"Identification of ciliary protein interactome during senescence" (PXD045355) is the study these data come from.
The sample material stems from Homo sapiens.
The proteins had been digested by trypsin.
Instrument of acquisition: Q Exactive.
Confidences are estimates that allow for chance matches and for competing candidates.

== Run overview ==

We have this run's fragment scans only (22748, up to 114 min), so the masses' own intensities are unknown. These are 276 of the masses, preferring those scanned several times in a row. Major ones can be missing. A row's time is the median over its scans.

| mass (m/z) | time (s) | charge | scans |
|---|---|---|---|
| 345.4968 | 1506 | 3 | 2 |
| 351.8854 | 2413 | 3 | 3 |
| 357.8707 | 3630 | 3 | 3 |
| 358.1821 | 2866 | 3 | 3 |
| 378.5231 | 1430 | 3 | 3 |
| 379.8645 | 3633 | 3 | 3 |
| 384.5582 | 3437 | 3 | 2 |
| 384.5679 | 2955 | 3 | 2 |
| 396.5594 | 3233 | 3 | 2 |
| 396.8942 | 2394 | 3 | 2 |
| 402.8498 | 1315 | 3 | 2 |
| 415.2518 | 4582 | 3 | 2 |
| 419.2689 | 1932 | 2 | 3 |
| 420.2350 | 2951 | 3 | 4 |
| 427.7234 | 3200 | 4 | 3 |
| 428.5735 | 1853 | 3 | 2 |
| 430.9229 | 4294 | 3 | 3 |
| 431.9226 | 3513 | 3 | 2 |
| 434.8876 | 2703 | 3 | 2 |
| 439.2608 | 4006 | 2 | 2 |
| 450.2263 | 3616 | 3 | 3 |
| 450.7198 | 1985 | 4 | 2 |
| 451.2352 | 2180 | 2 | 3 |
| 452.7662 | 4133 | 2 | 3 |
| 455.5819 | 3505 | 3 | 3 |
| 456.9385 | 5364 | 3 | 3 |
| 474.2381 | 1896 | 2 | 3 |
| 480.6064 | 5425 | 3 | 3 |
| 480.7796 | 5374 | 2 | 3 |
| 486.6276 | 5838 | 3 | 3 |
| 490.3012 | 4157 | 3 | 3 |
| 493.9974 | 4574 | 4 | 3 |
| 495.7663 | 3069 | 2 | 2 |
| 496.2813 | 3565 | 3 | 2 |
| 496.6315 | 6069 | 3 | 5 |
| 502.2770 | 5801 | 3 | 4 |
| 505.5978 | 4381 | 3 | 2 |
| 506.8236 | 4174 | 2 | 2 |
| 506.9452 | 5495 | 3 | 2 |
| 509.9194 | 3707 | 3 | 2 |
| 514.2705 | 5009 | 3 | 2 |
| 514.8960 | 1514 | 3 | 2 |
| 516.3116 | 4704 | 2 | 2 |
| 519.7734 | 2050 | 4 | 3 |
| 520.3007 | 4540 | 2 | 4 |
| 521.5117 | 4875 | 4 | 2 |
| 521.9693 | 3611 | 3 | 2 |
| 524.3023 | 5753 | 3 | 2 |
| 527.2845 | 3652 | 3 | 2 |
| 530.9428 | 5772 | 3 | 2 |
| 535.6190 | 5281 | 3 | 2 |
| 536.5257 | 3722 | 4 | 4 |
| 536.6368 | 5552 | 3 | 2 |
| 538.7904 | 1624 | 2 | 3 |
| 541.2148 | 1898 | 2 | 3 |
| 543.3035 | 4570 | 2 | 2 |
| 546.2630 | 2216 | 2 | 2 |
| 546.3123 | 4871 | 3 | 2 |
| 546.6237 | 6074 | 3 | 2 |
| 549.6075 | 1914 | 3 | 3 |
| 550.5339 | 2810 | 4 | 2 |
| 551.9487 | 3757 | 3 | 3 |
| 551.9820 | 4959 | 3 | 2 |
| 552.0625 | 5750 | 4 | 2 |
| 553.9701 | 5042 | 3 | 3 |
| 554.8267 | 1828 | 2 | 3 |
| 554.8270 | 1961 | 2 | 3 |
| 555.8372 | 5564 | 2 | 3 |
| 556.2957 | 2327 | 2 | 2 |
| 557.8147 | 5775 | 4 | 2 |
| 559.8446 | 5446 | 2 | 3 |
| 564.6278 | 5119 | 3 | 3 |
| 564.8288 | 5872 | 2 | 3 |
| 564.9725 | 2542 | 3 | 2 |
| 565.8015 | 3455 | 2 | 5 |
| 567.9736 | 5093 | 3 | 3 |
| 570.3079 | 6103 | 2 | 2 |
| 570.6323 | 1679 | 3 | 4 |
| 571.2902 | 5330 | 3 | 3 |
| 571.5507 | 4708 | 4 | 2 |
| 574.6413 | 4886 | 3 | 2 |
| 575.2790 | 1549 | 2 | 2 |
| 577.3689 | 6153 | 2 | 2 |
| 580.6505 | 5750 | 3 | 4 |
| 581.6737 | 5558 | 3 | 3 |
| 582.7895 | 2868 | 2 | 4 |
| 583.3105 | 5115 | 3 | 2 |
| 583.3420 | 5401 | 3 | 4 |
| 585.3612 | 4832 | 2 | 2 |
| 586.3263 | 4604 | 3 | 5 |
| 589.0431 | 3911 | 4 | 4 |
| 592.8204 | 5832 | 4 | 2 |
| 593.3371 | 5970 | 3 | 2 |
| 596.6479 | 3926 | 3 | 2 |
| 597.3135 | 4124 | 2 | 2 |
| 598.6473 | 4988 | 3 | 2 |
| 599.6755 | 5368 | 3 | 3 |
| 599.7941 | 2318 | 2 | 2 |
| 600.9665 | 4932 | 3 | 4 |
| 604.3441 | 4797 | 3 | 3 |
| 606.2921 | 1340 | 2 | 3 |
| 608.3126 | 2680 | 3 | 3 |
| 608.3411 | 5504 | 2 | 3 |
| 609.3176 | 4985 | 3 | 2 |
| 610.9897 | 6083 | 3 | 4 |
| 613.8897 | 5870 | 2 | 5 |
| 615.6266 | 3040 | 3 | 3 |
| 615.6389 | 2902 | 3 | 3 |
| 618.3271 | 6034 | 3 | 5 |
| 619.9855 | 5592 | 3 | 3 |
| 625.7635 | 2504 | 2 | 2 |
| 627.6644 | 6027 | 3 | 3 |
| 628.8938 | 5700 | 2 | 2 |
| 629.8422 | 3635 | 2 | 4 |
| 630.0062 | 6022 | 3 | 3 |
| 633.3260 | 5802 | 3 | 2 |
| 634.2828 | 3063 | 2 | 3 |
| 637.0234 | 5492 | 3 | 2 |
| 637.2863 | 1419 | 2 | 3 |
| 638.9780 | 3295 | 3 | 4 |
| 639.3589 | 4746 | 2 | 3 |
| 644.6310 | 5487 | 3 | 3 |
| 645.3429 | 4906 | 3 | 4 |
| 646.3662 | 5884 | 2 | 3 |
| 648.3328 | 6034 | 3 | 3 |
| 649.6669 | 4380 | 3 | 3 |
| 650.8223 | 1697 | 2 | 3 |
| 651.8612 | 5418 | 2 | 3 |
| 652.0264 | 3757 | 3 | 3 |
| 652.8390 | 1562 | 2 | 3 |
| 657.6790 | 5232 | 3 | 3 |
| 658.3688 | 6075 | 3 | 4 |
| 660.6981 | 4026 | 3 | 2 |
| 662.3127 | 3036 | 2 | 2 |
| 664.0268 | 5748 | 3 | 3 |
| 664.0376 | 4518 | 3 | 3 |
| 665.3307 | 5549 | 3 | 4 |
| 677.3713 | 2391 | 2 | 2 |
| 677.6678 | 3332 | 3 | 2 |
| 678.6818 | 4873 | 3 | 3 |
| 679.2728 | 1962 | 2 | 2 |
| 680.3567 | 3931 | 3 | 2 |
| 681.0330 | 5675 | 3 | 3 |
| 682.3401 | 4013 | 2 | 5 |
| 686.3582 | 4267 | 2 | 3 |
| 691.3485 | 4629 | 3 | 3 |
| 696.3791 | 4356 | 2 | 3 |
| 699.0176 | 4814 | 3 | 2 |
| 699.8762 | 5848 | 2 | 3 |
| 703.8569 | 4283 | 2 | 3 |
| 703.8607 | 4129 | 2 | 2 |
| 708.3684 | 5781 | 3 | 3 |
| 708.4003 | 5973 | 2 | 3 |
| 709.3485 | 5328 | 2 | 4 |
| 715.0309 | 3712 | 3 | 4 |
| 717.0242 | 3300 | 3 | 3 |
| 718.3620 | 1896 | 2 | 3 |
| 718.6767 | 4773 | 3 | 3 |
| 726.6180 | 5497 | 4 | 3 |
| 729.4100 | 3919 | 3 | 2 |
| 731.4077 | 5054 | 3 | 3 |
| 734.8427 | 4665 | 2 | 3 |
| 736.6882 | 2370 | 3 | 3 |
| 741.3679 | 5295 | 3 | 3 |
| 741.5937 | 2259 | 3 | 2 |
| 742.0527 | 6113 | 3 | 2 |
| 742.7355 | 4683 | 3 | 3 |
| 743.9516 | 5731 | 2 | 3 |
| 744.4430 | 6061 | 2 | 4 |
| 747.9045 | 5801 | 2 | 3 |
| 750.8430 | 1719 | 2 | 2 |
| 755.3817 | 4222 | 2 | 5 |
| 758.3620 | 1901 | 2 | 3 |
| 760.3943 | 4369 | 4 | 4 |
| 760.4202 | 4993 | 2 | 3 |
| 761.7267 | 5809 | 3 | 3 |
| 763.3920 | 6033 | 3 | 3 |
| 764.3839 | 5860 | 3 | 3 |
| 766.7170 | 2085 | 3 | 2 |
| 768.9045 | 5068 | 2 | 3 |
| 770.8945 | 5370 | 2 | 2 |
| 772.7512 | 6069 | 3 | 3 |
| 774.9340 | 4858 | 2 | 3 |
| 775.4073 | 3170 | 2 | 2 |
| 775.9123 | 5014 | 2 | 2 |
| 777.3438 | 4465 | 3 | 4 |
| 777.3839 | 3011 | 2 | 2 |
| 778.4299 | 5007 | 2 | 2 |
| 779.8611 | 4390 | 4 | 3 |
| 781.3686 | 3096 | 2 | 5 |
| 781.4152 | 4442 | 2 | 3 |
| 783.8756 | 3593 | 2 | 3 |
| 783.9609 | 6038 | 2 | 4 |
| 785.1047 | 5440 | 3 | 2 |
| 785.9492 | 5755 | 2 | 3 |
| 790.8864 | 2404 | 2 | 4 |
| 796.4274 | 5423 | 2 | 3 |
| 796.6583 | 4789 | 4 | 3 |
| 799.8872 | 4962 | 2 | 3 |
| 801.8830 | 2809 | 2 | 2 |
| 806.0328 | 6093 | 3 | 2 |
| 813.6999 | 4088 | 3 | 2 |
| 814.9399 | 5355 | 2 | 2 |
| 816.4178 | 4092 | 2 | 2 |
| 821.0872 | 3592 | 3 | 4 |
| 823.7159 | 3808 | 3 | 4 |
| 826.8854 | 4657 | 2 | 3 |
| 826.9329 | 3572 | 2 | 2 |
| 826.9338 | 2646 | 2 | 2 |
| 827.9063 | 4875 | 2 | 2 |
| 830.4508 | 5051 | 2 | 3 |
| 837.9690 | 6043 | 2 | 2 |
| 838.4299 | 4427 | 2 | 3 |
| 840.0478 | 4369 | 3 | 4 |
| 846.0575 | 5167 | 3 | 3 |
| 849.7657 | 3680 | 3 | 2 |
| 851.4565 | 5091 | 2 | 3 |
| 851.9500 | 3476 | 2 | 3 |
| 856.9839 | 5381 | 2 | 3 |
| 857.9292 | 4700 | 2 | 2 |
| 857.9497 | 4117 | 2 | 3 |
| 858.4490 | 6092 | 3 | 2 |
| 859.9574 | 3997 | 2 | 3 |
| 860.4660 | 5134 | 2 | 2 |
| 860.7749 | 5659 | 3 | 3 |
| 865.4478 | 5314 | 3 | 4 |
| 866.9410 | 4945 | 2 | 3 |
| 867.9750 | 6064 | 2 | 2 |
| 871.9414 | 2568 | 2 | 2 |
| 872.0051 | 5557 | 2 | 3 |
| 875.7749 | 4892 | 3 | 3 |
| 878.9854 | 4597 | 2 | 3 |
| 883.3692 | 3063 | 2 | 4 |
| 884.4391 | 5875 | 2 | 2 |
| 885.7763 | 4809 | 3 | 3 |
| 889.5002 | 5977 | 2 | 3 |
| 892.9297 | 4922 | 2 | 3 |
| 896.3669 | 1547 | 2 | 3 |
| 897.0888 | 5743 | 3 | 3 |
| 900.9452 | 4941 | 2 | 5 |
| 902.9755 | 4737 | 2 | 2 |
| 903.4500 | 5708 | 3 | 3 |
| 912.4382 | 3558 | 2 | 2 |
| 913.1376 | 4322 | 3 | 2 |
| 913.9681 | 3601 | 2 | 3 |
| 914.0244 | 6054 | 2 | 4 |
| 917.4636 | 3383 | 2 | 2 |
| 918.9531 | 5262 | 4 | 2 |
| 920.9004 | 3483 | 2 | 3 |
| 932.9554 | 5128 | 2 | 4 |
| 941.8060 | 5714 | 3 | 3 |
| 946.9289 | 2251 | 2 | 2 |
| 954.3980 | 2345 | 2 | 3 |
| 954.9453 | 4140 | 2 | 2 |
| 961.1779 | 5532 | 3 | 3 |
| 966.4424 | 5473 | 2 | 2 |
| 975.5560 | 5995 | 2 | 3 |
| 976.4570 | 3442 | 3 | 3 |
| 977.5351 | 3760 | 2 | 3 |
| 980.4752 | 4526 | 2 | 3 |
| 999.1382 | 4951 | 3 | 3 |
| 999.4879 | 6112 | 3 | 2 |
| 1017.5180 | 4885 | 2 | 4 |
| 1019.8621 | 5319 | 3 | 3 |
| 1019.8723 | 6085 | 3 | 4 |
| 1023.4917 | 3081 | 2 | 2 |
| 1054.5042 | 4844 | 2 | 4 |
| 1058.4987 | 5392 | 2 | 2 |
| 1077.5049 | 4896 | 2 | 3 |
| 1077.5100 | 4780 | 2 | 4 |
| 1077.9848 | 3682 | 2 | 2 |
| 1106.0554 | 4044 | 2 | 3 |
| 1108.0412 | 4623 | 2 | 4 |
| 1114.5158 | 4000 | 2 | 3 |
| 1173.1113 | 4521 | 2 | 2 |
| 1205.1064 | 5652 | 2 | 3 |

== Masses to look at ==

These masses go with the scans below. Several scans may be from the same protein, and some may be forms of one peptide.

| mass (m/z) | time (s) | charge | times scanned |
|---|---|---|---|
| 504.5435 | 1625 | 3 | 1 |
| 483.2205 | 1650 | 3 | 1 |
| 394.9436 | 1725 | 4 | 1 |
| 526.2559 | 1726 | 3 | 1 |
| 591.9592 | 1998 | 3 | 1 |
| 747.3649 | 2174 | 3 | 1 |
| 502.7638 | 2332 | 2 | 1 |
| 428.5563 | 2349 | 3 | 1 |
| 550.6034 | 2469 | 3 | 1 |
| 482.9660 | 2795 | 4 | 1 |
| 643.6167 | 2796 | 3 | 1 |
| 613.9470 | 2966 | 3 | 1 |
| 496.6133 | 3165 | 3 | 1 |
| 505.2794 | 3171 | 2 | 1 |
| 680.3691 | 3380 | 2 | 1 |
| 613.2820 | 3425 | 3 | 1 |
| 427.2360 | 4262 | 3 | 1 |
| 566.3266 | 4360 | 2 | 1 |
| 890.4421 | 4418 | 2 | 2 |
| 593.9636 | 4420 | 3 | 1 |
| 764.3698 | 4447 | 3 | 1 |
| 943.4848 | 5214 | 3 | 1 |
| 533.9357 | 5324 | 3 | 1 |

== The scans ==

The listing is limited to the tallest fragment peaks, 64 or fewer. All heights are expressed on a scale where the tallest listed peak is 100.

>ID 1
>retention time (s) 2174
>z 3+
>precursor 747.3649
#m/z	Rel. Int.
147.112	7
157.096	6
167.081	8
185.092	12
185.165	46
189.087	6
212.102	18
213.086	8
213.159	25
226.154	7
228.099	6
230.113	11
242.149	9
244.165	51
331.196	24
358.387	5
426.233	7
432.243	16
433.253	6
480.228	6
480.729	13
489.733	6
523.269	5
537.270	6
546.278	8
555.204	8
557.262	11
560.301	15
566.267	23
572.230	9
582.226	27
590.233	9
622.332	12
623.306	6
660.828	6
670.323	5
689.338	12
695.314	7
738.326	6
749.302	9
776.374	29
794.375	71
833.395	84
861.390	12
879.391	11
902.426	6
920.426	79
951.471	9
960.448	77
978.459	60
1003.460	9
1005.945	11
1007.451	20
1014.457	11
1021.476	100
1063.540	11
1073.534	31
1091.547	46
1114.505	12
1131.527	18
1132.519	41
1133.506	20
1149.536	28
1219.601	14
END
Peak identities: y1 +K at 147.112 | y2 +P at 244.165 | y3 +S at 331.196 | y4 +T at 432.243 | y5 +Q at 560.301 | y6 +E at 689.338 | y7 +S at 776.374 | y8 +G at 833.395 | y9 +S at 920.426 | y10 +T at 1021.476 | y11 +Q at 1149.536 | y20++ at 1014.457 | b2 +VL at 213.159 | b6 at 622.332 | b8 +GD at 794.375 | b10 +PS at 978.459 | b10++ at 489.733 | b11 +I at 1091.547 | b11++ at 546.278 | b12 +Q at 1219.601 | b13++ +T at 660.828 | y2-H2O at 226.154 | y3-H2O++ at 157.096 | y10-H2O at 1003.460 | y11-H2O at 1131.527 | y11-H2O++ at 566.267 | y20-NH3++ at 1005.945 | b10-H2O at 960.448 | b10-H2O++ at 480.729 | b11-H2O at 1073.534 | b11-H2O++ at 537.270 | a2 at 185.165 | int(PS-H2O) at 167.081 | int(PS) at 185.092 | int(TS) at 189.087 | int(QT-H2O) at 212.102 | int(DP) at 213.086 | int(QT) at 230.113 | int(IQ) at 242.149 | int(PSIQ) at 426.233
Interpretation: VLSANHGDPSIQTSGSEQTSPK
Chance of being right: 99%
Source protein: Protein bicaudal C homolog 1 (BICC1, Q9H694)

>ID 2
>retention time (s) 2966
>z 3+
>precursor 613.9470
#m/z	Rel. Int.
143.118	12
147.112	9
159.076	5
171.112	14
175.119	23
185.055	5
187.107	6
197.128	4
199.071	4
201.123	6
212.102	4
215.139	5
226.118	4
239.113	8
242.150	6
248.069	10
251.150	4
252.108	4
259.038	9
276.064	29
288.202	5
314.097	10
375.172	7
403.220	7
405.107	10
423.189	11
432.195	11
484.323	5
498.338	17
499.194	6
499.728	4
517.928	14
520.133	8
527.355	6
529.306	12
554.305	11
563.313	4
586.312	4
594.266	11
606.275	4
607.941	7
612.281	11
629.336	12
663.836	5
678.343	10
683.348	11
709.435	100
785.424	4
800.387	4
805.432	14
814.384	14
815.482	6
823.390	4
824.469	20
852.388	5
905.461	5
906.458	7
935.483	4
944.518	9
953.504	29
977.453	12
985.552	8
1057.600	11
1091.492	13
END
Peak identities: y1 +R at 175.119 | y4 +HLE at 554.305 | y5 +E at 683.348 | y6 +M at 814.384 | y7 +Y at 977.453 | y8 +N at 1091.492 | b2 +HT at 239.113 | b4 +EM at 499.194 | b5 +I at 612.281 | b6++ +H at 375.172 | b7++ +N at 432.195 | b5-H2O at 594.266 | b7-H2O++ at 423.189 | precursor-H2O+++ at 607.941
Interpretation: HTEMIHNYMEHLER
Chance of being right: 99%
Source protein: C-Jun-amino-terminal kinase-interacting protein 4 (SPAG9, O60271)
Likely co-fragmented peptide: DC[Carbamidomethyl]EDPNPLIR, 2+, precursor 614.78. Ions: b2 at 276.064 | y2 at 288.202 | b3 at 405.107 | y4 at 498.338 | b4 at 520.133 | y6 at 709.435 | y8 at 953.504

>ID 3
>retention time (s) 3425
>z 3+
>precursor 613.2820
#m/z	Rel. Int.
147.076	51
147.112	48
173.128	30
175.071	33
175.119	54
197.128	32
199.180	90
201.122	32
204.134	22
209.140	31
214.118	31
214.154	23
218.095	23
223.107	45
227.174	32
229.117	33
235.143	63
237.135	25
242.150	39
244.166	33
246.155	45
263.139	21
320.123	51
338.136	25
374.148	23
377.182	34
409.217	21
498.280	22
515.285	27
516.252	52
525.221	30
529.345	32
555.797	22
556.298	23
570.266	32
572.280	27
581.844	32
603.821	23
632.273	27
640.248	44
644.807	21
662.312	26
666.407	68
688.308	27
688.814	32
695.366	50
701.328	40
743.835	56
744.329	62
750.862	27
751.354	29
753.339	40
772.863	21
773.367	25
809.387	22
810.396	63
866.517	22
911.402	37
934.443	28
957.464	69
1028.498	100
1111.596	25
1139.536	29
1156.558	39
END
Peak identities: y1 +K at 147.112 | y5 at 695.366 | y6 +D at 810.396 | y7 +F at 957.464 | y8 +A at 1028.498 | y9 +Q at 1156.558 | y11++ +NM at 701.328 | y12++ +V at 750.862 | b2 +SS at 175.071 | b3 +Y at 338.136 | y4-NH3 at 515.285 | y9-NH3 at 1139.536 | y9-NH3++ at 570.266 | b3-H2O at 320.123 | a2 at 147.076 | int(NMQ) at 374.148 | int(YVN) at 377.182
Interpretation: SSYVNMQAFDYEQKK
Chance of being right: 90%
Source protein: Protein bicaudal C homolog 1 (BICC1, Q9H694)

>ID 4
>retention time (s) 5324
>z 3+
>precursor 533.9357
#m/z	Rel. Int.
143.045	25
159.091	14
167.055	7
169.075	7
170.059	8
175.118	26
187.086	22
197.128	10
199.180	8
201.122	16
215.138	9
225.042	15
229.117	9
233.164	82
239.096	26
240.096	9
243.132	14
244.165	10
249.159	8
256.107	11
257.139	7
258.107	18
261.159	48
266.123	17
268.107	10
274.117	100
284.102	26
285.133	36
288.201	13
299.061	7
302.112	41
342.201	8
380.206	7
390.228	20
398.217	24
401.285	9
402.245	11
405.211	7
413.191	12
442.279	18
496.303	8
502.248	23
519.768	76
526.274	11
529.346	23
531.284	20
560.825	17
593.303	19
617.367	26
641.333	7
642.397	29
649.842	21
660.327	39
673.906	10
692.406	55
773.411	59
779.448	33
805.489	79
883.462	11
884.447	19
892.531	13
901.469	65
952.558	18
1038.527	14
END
Peak identities: y1 +R at 175.118 | y2 +L at 288.201 | y3 +N at 402.245 | y4 +E at 531.284 | y5 +E at 660.327 | y6 +I at 773.411 | y7 +Q at 901.469 | y8 +H at 1038.527 | y8++ at 519.768 | y9++ +F at 593.303 | y10++ +L at 649.842 | b2 +DW at 302.112 | y4-H2O++ at 257.139 | y7-H2O at 883.462 | y7-NH3 at 884.447 | y10-NH3++ at 641.333 | b2-H2O at 284.102 | a2 at 274.117 | int(LFH) at 398.217 | int(FHQ) at 413.191 | int(LFHQ) at 526.274 | immonium W at 159.091
Interpretation: DWLFHQIEENLR
Chance of being right: 99%
Source protein: Protein TANC1 (TANC1, Q9C0D5)

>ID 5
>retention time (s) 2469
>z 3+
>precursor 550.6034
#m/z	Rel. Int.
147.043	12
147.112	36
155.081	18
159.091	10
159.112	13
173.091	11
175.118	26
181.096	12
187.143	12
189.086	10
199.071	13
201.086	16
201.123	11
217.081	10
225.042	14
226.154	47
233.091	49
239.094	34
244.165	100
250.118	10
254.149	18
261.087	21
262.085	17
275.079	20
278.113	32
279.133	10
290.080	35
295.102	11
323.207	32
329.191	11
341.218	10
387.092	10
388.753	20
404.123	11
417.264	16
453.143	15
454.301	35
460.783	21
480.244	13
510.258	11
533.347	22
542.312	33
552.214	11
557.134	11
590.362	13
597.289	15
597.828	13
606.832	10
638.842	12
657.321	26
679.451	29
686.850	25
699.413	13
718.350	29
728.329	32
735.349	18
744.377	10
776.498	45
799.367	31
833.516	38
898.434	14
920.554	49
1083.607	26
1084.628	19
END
Peak identities: y1 +K at 147.112 | y2 +P at 244.165 | y4 +PL at 454.301 | y6 +PK at 679.451 | y7 +P at 776.498 | y7++ at 388.753 | y8 +G at 833.516 | y8++ at 417.264 | y9 +S at 920.554 | y9++ at 460.783 | y10 +Y at 1083.607 | y10++ at 542.312 | y11++ +E at 606.832 | y12++ +C[Carbamidomethyl] at 686.850 | b2 +YN at 278.113 | y2-H2O at 226.154 | y11-H2O++ at 597.828 | y13-NH3++ at 735.349 | b2-NH3 at 261.087 | a2 at 250.118 | int(GP) at 155.081 | int(C[Carbamidomethyl]E-CO) at 262.085 | int(NC[Carbamidomethyl]) at 275.079 | int(C[Carbamidomethyl]E) at 290.080 | int(PPK) at 323.207 | int(NC[Carbamidomethyl]E) at 404.123 | int(C[Carbamidomethyl]EY) at 453.143
Interpretation: YNC[Carbamidomethyl]EYSGPPKPLPK
Chance of being right: 99%
Source protein: NPC intracellular cholesterol transporter 1 (NPC1, O15118)
Likely co-fragmented peptide: EAVAMESYAK, 2+, precursor 549.76. Ions: b2 at 201.086 | y5 at 597.289 | y6 at 728.329 | y7 at 799.367 | y8 at 898.434

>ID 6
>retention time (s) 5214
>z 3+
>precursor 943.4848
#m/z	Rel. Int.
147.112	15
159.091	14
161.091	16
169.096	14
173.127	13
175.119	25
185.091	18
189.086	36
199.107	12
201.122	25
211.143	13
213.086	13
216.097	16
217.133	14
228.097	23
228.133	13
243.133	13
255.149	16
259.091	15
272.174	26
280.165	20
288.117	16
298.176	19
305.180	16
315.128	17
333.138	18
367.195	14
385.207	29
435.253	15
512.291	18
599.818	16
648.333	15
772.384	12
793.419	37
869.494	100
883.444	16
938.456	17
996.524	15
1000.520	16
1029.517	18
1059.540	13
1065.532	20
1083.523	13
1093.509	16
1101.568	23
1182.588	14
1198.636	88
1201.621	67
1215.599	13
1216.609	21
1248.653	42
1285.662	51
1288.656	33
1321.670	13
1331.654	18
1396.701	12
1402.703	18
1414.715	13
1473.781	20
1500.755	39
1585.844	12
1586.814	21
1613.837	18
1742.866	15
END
Peak identities: y1 +R at 175.119 | y4 +SLH at 512.291 | y7 +PFL at 869.494 | y7++ at 435.253 | y8 +M at 1000.520 | y9 +T at 1101.568 | y10 +P at 1198.636 | y10++ at 599.818 | y11 +S at 1285.662 | y13 +SQ at 1500.755 | y14 +I at 1613.837 | y15 +E at 1742.866 | y23++ at 1248.653 | b2 +ST at 189.086 | b4 +GS at 333.138 | b9 at 772.384 | b13 at 1215.599 | y12-NH3 at 1396.701 | b3-H2O at 228.097 | b4-H2O at 315.128 | a2 at 161.091 | precursor++ at 1414.715 | int(PA) at 169.096 | int(SL-CO) at 173.127 | int(SP) at 185.091 | int(PT) at 199.107 | int(SL) at 201.122 | int(SQ) at 216.097 | int(NL) at 228.133 | int(LE) at 243.133
Interpretation: STGSPASLASNLEISQSPTMPFLSLHR
Chance of being right: 90%
Source protein: TIR domain-containing adapter molecule 1 (TICAM1, Q8IUC6)

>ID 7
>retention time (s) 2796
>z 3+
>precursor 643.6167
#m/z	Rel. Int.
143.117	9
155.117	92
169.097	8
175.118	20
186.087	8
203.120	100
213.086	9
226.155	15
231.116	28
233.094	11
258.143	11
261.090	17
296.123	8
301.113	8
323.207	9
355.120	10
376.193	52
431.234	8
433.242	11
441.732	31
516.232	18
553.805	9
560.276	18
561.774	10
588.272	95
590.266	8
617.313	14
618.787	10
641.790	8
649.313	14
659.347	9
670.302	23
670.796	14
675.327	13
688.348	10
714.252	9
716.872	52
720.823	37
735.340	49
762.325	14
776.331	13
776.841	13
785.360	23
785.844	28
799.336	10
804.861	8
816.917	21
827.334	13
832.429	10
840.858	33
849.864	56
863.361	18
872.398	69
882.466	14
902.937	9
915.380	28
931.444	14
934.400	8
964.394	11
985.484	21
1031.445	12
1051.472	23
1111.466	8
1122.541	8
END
Peak identities: y1 +R at 175.118 | y3 +SN at 376.193 | y5 +PD at 588.272 | y6 +F at 735.340 | y7 +H at 872.398 | y8 +I at 985.484 | y9 +H at 1122.541 | y9++ at 561.774 | y10++ +C[Carbamidomethyl] at 641.790 | y11++ +G at 670.302 | y12++ +T at 720.823 | y14++ +EE at 849.864 | y15++ +M at 915.380 | b2 +VM at 231.116 | y14-H2O++ at 840.858 | a2 at 203.120 | int(PD) at 213.086 | int(ME-CO) at 233.094 | int(ME) at 261.090 | int(GC[Carbamidomethyl]H) at 355.120
Interpretation: VMEETGC[Carbamidomethyl]HIHFPDSNR
Chance of being right: 99%
Source protein: Protein bicaudal C homolog 1 (BICC1, Q9H694)

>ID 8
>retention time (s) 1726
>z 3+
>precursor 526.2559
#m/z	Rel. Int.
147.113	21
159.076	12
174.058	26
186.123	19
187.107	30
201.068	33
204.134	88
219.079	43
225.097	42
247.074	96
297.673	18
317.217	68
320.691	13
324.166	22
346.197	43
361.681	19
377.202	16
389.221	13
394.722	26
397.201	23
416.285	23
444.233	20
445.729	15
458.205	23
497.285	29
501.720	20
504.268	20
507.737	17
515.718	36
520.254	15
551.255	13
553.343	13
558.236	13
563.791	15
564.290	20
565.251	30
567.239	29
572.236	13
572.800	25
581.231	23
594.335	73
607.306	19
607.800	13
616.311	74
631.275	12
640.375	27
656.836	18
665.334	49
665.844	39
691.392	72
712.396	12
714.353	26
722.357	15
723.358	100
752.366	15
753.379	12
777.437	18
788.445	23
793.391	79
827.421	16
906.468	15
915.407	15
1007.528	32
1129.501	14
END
Peak identities: y1 +K at 147.113 | y2 +G at 204.134 | y3 +I at 317.217 | y4 +V at 416.285 | y5 +H at 553.343 | y6 +S at 640.375 | y6++ at 320.691 | y7 +H at 777.437 | y7++ at 389.221 | y8 +E at 906.468 | y9 +T at 1007.528 | y9++ at 504.268 | y10++ +H at 572.800 | y11++ +S at 616.311 | y12++ +V at 665.844 | y12+++ at 444.233 | y13++ +D at 723.358 | b2 +MD at 247.074 | y2-H2O at 186.123 | y2-NH3 at 187.107 | y10-H2O++ at 563.791 | y11-H2O++ at 607.306 | y11-NH3++ at 607.800 | y12-H2O++ at 656.836 | y13-H2O++ at 714.353 | b10-H2O++ at 572.236 | a2 at 219.079 | precursor-H2O+++ at 520.254 | int(SH) at 225.097 | int(VSH) at 324.166 | y10-H2O++ M+1 at 564.290
Interpretation: MDVSHTEHSHVIGK
Chance of being right: 99%
Source protein: Protein bicaudal C homolog 1 (BICC1, Q9H694)

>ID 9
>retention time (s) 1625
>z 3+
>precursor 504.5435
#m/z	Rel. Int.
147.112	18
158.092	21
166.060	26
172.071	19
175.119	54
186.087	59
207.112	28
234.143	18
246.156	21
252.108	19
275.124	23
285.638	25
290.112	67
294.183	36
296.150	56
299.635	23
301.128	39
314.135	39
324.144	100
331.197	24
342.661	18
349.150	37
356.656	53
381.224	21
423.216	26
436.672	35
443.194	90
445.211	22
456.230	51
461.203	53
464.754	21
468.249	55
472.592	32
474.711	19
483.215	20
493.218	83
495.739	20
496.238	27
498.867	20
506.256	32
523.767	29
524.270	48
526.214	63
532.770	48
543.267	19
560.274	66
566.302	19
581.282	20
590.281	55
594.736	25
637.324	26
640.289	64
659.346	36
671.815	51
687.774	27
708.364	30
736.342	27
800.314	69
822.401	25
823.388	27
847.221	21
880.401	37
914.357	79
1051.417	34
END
Peak identities: y1 +R at 175.119 | y2 +A at 246.156 | y4 +SC[Carbamidomethyl] at 493.218 | y5 +F at 640.289 | y6 +C[Carbamidomethyl] at 800.314 | y7 +N at 914.357 | y8 +H at 1051.417 | y8++ at 526.214 | y9++ +H at 594.736 | y10++ +W at 687.774 | b2 +HW at 324.144 | b3 +H at 461.203 | b4++ +H at 299.635 | b5++ +N at 356.656 | b6++ +C[Carbamidomethyl] at 436.672 | y1-NH3 at 158.092 | b3-H2O at 443.194 | a2 at 296.150 | precursor-NH3+++ at 498.867 | int(HN) at 252.108 | int(HH) at 275.124
Interpretation: HWHHNC[Carbamidomethyl]FSC[Carbamidomethyl]AR
Chance of being right: 99%
Source protein: Four and a half LIM domains protein 3 (FHL3, Q13643)

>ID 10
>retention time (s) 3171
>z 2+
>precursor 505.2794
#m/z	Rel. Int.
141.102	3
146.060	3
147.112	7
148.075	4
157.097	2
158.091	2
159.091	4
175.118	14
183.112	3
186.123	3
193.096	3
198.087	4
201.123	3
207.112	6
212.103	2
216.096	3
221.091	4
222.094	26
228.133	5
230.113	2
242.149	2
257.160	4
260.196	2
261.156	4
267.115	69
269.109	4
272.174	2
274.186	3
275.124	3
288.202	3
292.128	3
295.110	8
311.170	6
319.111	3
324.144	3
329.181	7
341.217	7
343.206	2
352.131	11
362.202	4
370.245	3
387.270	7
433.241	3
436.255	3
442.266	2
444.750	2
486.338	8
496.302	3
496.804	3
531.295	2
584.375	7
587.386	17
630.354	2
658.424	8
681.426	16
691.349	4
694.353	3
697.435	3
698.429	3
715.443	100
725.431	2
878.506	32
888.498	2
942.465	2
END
Peak identities: y1 +R at 175.118 | y2 +V at 274.186 | y3 +I at 387.270 | y4 +V at 486.338 | y5 +T at 587.386 | y6 +A at 658.424 | y7 +G at 715.443 | y8 +Y at 878.506 | b2 +MY at 295.110 | b3 +G at 352.131 | y1-NH3 at 158.091 | y2-NH3 at 257.160 | y3-NH3 at 370.245 | y7-H2O at 697.435 | a2 at 267.115 | int(TV-H2O) at 183.112 | int(YG-CO) at 193.096 | int(TV) at 201.123 | int(GAT-H2O) at 212.103 | int(YG) at 221.091 | int(GAT) at 230.113 | int(YGA) at 292.128 | int(GATV) at 329.181
Interpretation: MYGATVIVR
Chance of being right: 99%
Source protein: Protein bicaudal C homolog 1 (BICC1, Q9H694)

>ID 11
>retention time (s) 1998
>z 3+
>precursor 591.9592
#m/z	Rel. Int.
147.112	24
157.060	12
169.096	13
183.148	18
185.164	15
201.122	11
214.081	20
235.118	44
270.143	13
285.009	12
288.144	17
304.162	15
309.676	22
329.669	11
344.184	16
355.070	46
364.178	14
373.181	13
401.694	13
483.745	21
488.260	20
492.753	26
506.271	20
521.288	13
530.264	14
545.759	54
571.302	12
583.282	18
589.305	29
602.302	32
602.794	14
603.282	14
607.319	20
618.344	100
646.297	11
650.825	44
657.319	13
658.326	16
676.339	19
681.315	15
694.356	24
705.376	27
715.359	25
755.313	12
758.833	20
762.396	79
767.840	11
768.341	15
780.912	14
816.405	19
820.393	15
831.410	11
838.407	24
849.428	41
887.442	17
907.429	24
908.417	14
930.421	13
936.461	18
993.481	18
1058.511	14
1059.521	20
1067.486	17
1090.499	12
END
Peak identities: y1 +K at 147.112 | y5 at 521.288 | y6 +P at 618.344 | y6++ at 309.676 | y7 +S at 705.376 | y8 +G at 762.396 | y9 +S at 849.428 | y10 +S at 936.461 | y11 +G at 993.481 | b2 +HP at 235.118 | b5 +ASL at 506.271 | b6 +T at 607.319 | b6++ at 304.162 | b7 +S at 694.356 | b9 +SG at 838.407 | y7-H2O++ at 344.184 | b3-H2O at 288.144 | b5-H2O at 488.260 | b6-H2O at 589.305 | b7-H2O at 676.339 | b9-H2O at 820.393 | b10-H2O at 907.429 | int(PA) at 169.096 | int(SL) at 201.122
Interpretation: HPASLTSSGSSGSPSSSIK
Chance of being right: 99%
Source protein: Protein TANC1 (TANC1, Q9C0D5)

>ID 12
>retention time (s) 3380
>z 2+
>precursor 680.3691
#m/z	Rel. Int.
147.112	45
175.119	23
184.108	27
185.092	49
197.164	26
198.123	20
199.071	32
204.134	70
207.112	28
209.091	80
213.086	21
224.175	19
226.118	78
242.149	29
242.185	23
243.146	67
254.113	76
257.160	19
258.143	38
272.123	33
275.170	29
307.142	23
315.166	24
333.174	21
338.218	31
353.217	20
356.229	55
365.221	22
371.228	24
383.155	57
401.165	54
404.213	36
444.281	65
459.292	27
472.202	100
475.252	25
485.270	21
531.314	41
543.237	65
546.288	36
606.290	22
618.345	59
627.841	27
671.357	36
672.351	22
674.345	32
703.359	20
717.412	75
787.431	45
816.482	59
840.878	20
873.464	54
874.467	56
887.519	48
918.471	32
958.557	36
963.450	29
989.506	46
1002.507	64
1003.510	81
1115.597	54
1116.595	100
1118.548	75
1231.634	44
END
Peak identities: y1 +K at 147.112 | y2 +G at 204.134 | y3 +E at 333.174 | y4 +A at 404.213 | y5 +A at 475.252 | y6 +A at 546.288 | y7 +Q at 674.345 | y8 +L at 787.431 | y9 +M at 918.471 | y10 +A at 989.506 | y11 +E at 1118.548 | y12 +L at 1231.634 | b2 +KL at 242.185 | b3 +E at 371.228 | y3-H2O at 315.166 | b2-H2O at 224.175 | b3-H2O at 353.217 | precursor-H2O++ at 671.357 | int(AAE-H2O) at 254.113 | int(AAE) at 272.123
Interpretation: KLEAMLQAAAEGK
Chance of being right: 99%
Source protein: Protein bicaudal C homolog 1 (BICC1, Q9H694)

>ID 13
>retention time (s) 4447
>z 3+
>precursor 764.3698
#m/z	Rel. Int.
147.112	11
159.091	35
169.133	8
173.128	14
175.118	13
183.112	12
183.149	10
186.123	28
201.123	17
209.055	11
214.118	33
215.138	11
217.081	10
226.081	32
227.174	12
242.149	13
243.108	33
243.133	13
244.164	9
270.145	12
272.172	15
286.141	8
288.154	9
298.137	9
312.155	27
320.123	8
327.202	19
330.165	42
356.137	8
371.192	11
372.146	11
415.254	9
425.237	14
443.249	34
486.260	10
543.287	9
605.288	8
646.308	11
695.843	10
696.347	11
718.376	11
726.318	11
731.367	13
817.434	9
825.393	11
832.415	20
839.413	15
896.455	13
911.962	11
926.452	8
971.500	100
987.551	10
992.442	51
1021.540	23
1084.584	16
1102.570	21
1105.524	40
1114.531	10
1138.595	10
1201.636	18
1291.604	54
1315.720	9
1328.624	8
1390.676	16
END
Peak identities: y1 +K at 147.112 | y5 at 543.287 | y7 +ST at 731.367 | y8 +T at 832.415 | y9 +C[Carbamidomethyl] at 992.442 | y10 +I at 1105.524 | y11 +W at 1291.604 | y11++ at 646.308 | y12 +V at 1390.676 | y12++ at 695.843 | y15++ +SSL at 839.413 | b2 +NQ at 243.108 | b3 +E at 372.146 | b2-NH3 at 226.081 | int(LSS-H2O) at 270.145 | int(LSS) at 288.154 | int(ELS-H2O) at 312.155 | int(ELS) at 330.165 | immonium W at 159.091 | y12++ M+1 at 696.347
Interpretation: NQEELSSLVWIC[Carbamidomethyl]TSTHSATK
Chance of being right: 99%
Source protein: C-Jun-amino-terminal kinase-interacting protein 4 (SPAG9, O60271)

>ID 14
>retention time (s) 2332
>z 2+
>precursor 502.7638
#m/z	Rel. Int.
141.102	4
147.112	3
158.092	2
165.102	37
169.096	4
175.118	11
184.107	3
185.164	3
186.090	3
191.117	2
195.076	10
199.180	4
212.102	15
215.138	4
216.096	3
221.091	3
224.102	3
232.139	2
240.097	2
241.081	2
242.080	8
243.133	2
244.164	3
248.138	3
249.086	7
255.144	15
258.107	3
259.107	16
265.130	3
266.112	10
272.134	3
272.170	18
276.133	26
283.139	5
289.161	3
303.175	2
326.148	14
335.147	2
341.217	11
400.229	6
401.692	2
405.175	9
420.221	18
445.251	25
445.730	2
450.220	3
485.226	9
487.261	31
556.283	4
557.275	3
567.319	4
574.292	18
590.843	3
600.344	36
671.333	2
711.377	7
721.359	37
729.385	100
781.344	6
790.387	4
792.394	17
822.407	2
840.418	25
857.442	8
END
Peak identities: y1 +R at 175.118 | y2 +P at 272.170 | y3 +Q at 400.229 | y4 +S at 487.261 | y5 +L at 600.344 | y6 +E at 729.385 | y7 +Q at 857.442 | b2 +FQ at 276.133 | b3 +E at 405.175 | y1-NH3 at 158.092 | y2-NH3 at 255.144 | y6-H2O at 711.377 | y7-NH3 at 840.418 | y7-H2O++ at 420.221 | b2-NH3 at 259.107 | a2 at 248.138 | int(EL-CO) at 215.138 | int(SQ) at 216.096 | int(QE-H2O) at 240.097 | int(EL) at 243.133 | int(QE) at 258.107
Interpretation: FQELSQPR
Chance of being right: 99%
Source protein: C-Jun-amino-terminal kinase-interacting protein 4 (SPAG9, O60271)
Likely co-fragmented peptide: NPAFEGVNR, 2+, precursor 502.25. Ions: b2 at 212.102 | b3 at 283.139 | y2 at 289.161 | y4 at 445.251 | y5 at 574.292 | y6 at 721.359 | y7 at 792.394

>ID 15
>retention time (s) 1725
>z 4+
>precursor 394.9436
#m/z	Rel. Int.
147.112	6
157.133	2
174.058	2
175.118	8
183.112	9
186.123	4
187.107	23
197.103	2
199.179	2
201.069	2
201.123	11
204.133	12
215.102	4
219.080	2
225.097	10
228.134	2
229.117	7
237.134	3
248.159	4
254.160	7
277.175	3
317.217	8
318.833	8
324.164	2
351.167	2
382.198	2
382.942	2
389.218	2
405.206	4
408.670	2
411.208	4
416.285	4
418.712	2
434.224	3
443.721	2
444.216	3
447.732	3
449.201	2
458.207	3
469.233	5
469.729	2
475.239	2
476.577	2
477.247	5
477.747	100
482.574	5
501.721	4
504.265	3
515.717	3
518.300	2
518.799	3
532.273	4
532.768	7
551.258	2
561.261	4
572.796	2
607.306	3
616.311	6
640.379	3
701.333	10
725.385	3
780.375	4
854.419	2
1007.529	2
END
Same neutral mass as scan 8, in a different charge state and at about the same time. Shared peaks include scan 8's y3, y4, y6, y7++, y9, y9++, y10++ and y11++.
Peak identities: y1 +K at 147.112 | y2 +G at 204.133 | y3 +I at 317.217 | y4 +V at 416.285 | y5++ +H at 277.175 | y6 +S at 640.379 | y7++ +H at 389.218 | y9 +TE at 1007.529 | y9++ at 504.265 | y10++ +H at 572.796 | y10+++ at 382.198 | y11++ +S at 616.311 | y11+++ at 411.208 | y13+++ +DV at 482.574 | y2-H2O at 186.123 | y2-NH3 at 187.107 | y11-H2O++ at 607.306 | a2 at 219.080 | int(VSH) at 324.164
Interpretation: MDVSHTEHSHVIGK
Chance of being right: 99%
Source protein: Protein bicaudal C homolog 1 (BICC1, Q9H694)

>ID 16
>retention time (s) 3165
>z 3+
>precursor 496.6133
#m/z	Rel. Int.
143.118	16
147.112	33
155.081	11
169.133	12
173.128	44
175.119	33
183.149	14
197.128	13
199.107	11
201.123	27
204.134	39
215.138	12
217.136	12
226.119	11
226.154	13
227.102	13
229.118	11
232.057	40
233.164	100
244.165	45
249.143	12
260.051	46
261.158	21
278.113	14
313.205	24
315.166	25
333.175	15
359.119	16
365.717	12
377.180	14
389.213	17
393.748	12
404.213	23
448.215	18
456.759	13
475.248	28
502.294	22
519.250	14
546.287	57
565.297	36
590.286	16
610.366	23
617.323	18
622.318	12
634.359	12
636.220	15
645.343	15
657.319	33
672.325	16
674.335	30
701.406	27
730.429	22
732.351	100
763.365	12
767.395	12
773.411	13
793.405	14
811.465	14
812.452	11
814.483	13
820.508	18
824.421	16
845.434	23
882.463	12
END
Compared with scan 12, the neutral mass is about 128.09 Da heavier. Recurring here: that scan's y1, y2, y3, y4, y5 and y6.
Peak identities: y1 +K at 147.112 | y2 +G at 204.134 | y3 +E at 333.175 | y4 +A at 404.213 | y5 +A at 475.248 | y6 +A at 546.287 | b6 at 701.406 | b7 +L at 814.483 | y3-H2O at 315.166 | y7-NH3 at 657.319
Interpretation: KKLEAMLQAAAEGK
Chance of being right: 99%
Source protein: Protein bicaudal C homolog 1 (BICC1, Q9H694)

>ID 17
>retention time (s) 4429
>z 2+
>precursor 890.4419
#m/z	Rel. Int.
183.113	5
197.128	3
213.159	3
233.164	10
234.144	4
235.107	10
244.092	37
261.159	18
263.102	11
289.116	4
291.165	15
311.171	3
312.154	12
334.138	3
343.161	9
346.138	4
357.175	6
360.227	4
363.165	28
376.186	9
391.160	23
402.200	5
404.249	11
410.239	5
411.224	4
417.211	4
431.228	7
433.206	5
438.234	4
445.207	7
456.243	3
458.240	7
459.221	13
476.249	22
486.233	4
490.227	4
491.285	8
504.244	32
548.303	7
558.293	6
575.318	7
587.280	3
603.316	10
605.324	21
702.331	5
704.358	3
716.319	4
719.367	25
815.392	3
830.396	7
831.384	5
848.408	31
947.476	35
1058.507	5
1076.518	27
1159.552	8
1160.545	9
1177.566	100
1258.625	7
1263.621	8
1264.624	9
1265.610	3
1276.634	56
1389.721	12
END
Peak identities: y2 +SK at 234.144 | y3 +G at 291.165 | y4 +L at 404.249 | y5 +S at 491.285 | y6 +G at 548.303 | y7 +G at 605.324 | y8 +N at 719.367 | y9 +E at 848.408 | y10 +V at 947.476 | y11 +E at 1076.518 | y12 +T at 1177.566 | y13 +V at 1276.634 | y14 +L at 1389.721 | b3 +GAD at 244.092 | b4 +F at 391.160 | b5 +L at 504.244 | b6 +V at 603.316 | b7 +T at 704.358 | y9-H2O at 830.396 | y9-NH3 at 831.384 | y11-H2O at 1058.507 | y12-H2O at 1159.552 | y12-NH3 at 1160.545 | y13-H2O at 1258.625 | b5-H2O at 486.233 | b8-H2O at 815.392 | a4 at 363.165 | a5 at 476.249 | a6 at 575.318 | int(LV) at 213.159 | int(FL-CO) at 233.164 | int(DF-CO) at 235.107 | int(FL) at 261.159 | int(DF) at 263.102 | int(ADF) at 334.138 | int(VEN) at 343.161 | int(FLV) at 360.227 | int(DFL) at 376.186
Interpretation: GADFLVTEVENGGSLGSK
Chance of being right: 99%
Source protein: Pyruvate kinase PKM (PKM, P14618)

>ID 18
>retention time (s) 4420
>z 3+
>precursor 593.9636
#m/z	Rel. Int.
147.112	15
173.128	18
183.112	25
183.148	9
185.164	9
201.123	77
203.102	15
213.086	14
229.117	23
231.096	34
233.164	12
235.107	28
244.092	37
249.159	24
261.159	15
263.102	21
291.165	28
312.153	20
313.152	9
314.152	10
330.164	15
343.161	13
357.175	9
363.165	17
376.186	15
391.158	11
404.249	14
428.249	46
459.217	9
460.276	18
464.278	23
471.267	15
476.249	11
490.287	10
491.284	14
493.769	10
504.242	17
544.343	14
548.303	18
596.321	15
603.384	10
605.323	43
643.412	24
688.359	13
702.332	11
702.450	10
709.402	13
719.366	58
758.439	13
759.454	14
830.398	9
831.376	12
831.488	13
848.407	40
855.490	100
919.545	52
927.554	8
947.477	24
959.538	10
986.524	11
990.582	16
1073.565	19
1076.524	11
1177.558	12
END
Same neutral mass as scan 17, in a different charge state and at about the same time. Shared peaks include that scan's y5, y6, y7, y8, y9, y10, y11 and y12.
Peak identities: y1 +K at 147.112 | y3 +GS at 291.165 | y4 +L at 404.249 | y5 +S at 491.284 | y6 +G at 548.303 | y7 +G at 605.323 | y8 +N at 719.366 | y9 +E at 848.407 | y10 +V at 947.477 | y11 +E at 1076.524 | y12 +T at 1177.558 | b3 +GAD at 244.092 | b4 +F at 391.158 | b5 +L at 504.242 | y9-H2O at 830.398 | y9-NH3 at 831.376 | a4 at 363.165 | a5 at 476.249 | int(VTE-H2O) at 312.153 | int(VTE) at 330.164 | int(VEN) at 343.161 | int(DFL) at 376.186
Interpretation: GADFLVTEVENGGSLGSK
Chance of being right: 99%
Source protein: Pyruvate kinase PKM (PKM, P14618)

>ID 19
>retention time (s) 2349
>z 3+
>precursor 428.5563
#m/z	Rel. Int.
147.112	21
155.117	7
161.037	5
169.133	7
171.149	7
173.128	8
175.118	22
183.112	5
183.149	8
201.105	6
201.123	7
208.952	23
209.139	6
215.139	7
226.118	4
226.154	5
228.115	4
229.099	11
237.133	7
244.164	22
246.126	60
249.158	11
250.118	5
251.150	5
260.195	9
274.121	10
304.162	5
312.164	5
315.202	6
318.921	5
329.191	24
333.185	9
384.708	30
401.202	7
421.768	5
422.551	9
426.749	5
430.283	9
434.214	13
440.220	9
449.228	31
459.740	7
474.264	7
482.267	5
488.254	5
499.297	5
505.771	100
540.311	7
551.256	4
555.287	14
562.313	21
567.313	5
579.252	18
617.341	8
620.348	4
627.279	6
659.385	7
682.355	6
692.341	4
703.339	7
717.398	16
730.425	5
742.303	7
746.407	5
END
Peak identities: y1 +R at 175.118 | y3 +PG at 329.191 | y5 +PE at 555.287 | y7++ +GR at 384.708 | y8++ +E at 449.228 | y9++ +L at 505.771 | y10++ +L at 562.313 | b2 +C[Carbamidomethyl]L at 274.121 | y3-NH3 at 312.164 | y4-H2O at 440.220 | a2 at 246.126 | precursor-H2O+++ at 422.551
Interpretation: C[Carbamidomethyl]LLEGRPEPGR
Chance of being right: 99%
Source protein: NF-kappa-B inhibitor epsilon (NFKBIE, O00221)

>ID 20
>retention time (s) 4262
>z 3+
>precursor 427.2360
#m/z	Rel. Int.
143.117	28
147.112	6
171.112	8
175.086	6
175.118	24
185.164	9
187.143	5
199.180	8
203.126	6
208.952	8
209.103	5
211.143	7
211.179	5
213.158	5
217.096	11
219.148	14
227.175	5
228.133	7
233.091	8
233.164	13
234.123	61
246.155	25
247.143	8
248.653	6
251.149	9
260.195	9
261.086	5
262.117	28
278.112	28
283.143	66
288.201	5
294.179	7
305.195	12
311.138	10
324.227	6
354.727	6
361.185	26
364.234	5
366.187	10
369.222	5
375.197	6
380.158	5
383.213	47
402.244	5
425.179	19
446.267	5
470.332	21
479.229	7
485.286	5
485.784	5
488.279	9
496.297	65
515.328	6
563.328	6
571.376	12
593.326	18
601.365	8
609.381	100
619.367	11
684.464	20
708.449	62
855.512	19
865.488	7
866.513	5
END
Peak identities: y1 +R at 175.118 | y2 +A at 246.155 | y3 +H at 383.213 | y4 +L at 496.297 | y4++ at 248.653 | y5 +I at 609.381 | y5++ at 305.195 | y6 +V at 708.449 | y6++ at 354.727 | y7 +F at 855.512 | y8++ +N at 485.286 | b2 +FY at 311.138 | b3 +N at 425.179 | y3-NH3 at 366.187 | a2 at 283.143 | int(VI-CO) at 185.164 | int(IL-CO) at 199.180 | int(HA) at 209.103 | int(VI) at 213.158 | int(FV-CO) at 219.148 | int(IL) at 227.175 | int(NF-CO) at 234.123 | int(FV) at 247.143 | int(LH) at 251.149 | int(NF) at 262.117 | int(YN) at 278.112 | int(NFV) at 361.185 | int(ILH) at 364.234 | y8++ M+1 at 485.784
Interpretation: FYNFVILHAR
Chance of being right: 99%
Source protein: TIR domain-containing adapter molecule 1 (TICAM1, Q8IUC6)

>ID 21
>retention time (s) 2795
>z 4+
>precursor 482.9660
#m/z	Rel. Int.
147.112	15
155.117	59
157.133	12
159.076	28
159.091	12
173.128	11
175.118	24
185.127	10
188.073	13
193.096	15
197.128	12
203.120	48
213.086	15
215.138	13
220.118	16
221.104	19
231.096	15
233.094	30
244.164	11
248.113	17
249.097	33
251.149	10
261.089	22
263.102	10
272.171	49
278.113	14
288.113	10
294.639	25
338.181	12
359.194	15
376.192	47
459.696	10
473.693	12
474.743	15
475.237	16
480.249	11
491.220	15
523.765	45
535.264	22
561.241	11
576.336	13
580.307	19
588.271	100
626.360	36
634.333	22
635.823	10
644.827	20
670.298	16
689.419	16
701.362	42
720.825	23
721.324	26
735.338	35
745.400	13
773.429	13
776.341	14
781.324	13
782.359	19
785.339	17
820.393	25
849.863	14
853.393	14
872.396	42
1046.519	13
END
The same neutral mass as scan 7, at another charge and at about the same time. The peaks in common include that scan's y1, y3, y5, y6, y7, y11++, y12++ and y14++.
Peak identities: y1 +R at 175.118 | y3 +SN at 376.192 | y4 +D at 491.220 | y5 +P at 588.271 | y5++ at 294.639 | y6 +F at 735.338 | y7 +H at 872.396 | y11++ at 670.298 | y12++ +T at 720.825 | y13++ +E at 785.339 | y14++ +E at 849.863 | y13-H2O++ at 776.341 | a2 at 203.120 | y12++ M+1 at 721.324
Interpretation: VMEETGC[Carbamidomethyl]HIHFPDSNR
Chance of being right: 99%
Source protein: Protein bicaudal C homolog 1 (BICC1, Q9H694)

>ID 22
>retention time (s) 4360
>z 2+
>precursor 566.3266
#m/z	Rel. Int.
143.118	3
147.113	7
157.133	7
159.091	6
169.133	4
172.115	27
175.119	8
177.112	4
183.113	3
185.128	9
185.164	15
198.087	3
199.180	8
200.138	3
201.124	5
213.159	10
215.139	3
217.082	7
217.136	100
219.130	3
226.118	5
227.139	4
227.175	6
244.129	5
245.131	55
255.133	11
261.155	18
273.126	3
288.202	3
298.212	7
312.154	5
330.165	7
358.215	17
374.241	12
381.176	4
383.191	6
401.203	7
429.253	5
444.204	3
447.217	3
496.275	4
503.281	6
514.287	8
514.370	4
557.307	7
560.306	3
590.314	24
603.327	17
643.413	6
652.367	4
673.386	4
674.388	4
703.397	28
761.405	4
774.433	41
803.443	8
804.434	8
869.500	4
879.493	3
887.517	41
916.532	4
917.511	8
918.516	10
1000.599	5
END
Peak identities: y1 +K at 147.113 | y2 +N at 261.155 | y3 +L at 374.241 | y4 +E at 503.281 | y5 +S at 590.314 | y6 +I at 703.397 | y7 +A at 774.433 | y8 +L at 887.517 | y9 +L at 1000.599 | b2 +ML at 245.131 | b3 +L at 358.215 | b4 +A at 429.253 | y2-NH3 at 244.129 | y8-H2O at 869.500 | a2 at 217.136 | int(LA-CO) at 157.133 | int(IS-H2O) at 183.113 | int(LA) at 185.128 | int(LL-CO) at 199.180 | int(IS) at 201.124 | int(SE) at 217.082 | int(LL) at 227.175 | int(LLA) at 298.212 | int(ISE-H2O) at 312.154 | int(ISE) at 330.165 | int(AISE) at 401.203 | int(SELN) at 444.204
Interpretation: MLLAISELNK
Chance of being right: 99%
Source protein: Protein bicaudal C homolog 1 (BICC1, Q9H694)

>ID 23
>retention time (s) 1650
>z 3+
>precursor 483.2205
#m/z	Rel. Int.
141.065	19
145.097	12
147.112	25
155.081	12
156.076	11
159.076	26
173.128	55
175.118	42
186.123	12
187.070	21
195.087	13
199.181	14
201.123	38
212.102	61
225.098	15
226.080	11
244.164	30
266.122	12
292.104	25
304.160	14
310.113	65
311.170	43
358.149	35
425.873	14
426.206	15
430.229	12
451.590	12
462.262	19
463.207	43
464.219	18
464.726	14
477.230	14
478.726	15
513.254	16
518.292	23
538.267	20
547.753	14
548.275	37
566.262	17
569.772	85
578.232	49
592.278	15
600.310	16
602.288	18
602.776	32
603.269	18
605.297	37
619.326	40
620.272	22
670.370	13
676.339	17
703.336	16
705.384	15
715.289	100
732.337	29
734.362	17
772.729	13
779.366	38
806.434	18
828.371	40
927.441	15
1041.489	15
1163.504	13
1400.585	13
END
Peak identities: y1 +R at 175.118 | y3 +C[Carbamidomethyl]Q at 463.207 | y4 +D at 578.232 | y5 +H at 715.289 | y5++ at 358.149 | y6 +L at 828.371 | y7 +V at 927.441 | y7++ at 464.219 | y8 +N at 1041.489 | y9++ +P at 569.772 | y10+++ +H at 425.873 | b3 +DGH at 310.113 | b6 +PNV at 620.272 | b3-H2O at 292.104 | a6 at 592.278 | int(PNV) at 311.170 | int(PNVLHD) at 676.339 | y10+++ M+1 at 426.206
Interpretation: DGHPNVLHDC[Carbamidomethyl]QR
Chance of being right: 99%
Source protein: Huntingtin-interacting protein 1-related protein (HIP1R, O75146)

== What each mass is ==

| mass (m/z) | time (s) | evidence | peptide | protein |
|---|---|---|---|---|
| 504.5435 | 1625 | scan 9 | HWHHNC[Carbamidomethyl]FSC[Carbamidomethyl]AR | FHL3 |
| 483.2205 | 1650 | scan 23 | DGHPNVLHDC[Carbamidomethyl]QR | HIP1R |
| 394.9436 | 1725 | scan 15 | MDVSHTEHSHVIGK | BICC1 |
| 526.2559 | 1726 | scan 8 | MDVSHTEHSHVIGK | BICC1 |
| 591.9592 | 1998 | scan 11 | HPASLTSSGSSGSPSSSIK | TANC1 |
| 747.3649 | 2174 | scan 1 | VLSANHGDPSIQTSGSEQTSPK | BICC1 |
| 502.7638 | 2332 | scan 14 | FQELSQPR | SPAG9 |
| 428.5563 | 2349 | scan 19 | C[Carbamidomethyl]LLEGRPEPGR | NFKBIE |
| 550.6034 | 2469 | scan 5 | YNC[Carbamidomethyl]EYSGPPKPLPK | NPC1 |
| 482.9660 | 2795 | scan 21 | VMEETGC[Carbamidomethyl]HIHFPDSNR | BICC1 |
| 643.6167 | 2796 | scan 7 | VMEETGC[Carbamidomethyl]HIHFPDSNR | BICC1 |
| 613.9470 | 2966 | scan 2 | HTEMIHNYMEHLER | SPAG9 |
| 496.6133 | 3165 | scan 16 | KKLEAMLQAAAEGK | BICC1 |
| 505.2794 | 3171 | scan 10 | MYGATVIVR | BICC1 |
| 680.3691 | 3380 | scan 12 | KLEAMLQAAAEGK | BICC1 |
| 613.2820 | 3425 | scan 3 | SSYVNMQAFDYEQKK | BICC1 |
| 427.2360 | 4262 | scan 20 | FYNFVILHAR | TICAM1 |
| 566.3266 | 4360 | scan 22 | MLLAISELNK | BICC1 |
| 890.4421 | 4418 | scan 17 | GADFLVTEVENGGSLGSK | PKM |
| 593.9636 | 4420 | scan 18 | GADFLVTEVENGGSLGSK | PKM |
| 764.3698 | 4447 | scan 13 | NQEELSSLVWIC[Carbamidomethyl]TSTHSATK | SPAG9 |
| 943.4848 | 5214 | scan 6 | STGSPASLASNLEISQSPTMPFLSLHR | TICAM1 |
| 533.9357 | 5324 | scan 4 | DWLFHQIEENLR | TANC1 |

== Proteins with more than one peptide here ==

- Scans 1, 3, 7, 8, 10, 12, 15, 16, 21 and 22: 8 peptides of Protein bicaudal C homolog 1 (BICC1, Q9H694). These scans cover residues 56-69, 137-150, 158-173, 247-255, 593-614, 721-735 and 926-935 of its 974 residues.
- Scans 2, 13 and 14: 3 peptides of C-Jun-amino-terminal kinase-interacting protein 4 (SPAG9, O60271). These scans cover residues 163-176, 234-241 and 750-769 of its 1321 residues.
- Scans 4 and 11: 2 peptides of Protein TANC1 (TANC1, Q9C0D5). These scans cover residues 389-400 and 1656-1674 of its 1861 residues.
- Scans 6 and 20: 2 peptides of TIR domain-containing adapter molecule 1 (TICAM1, Q8IUC6). These scans cover residues 196-222 and 394-403 of its 712 residues.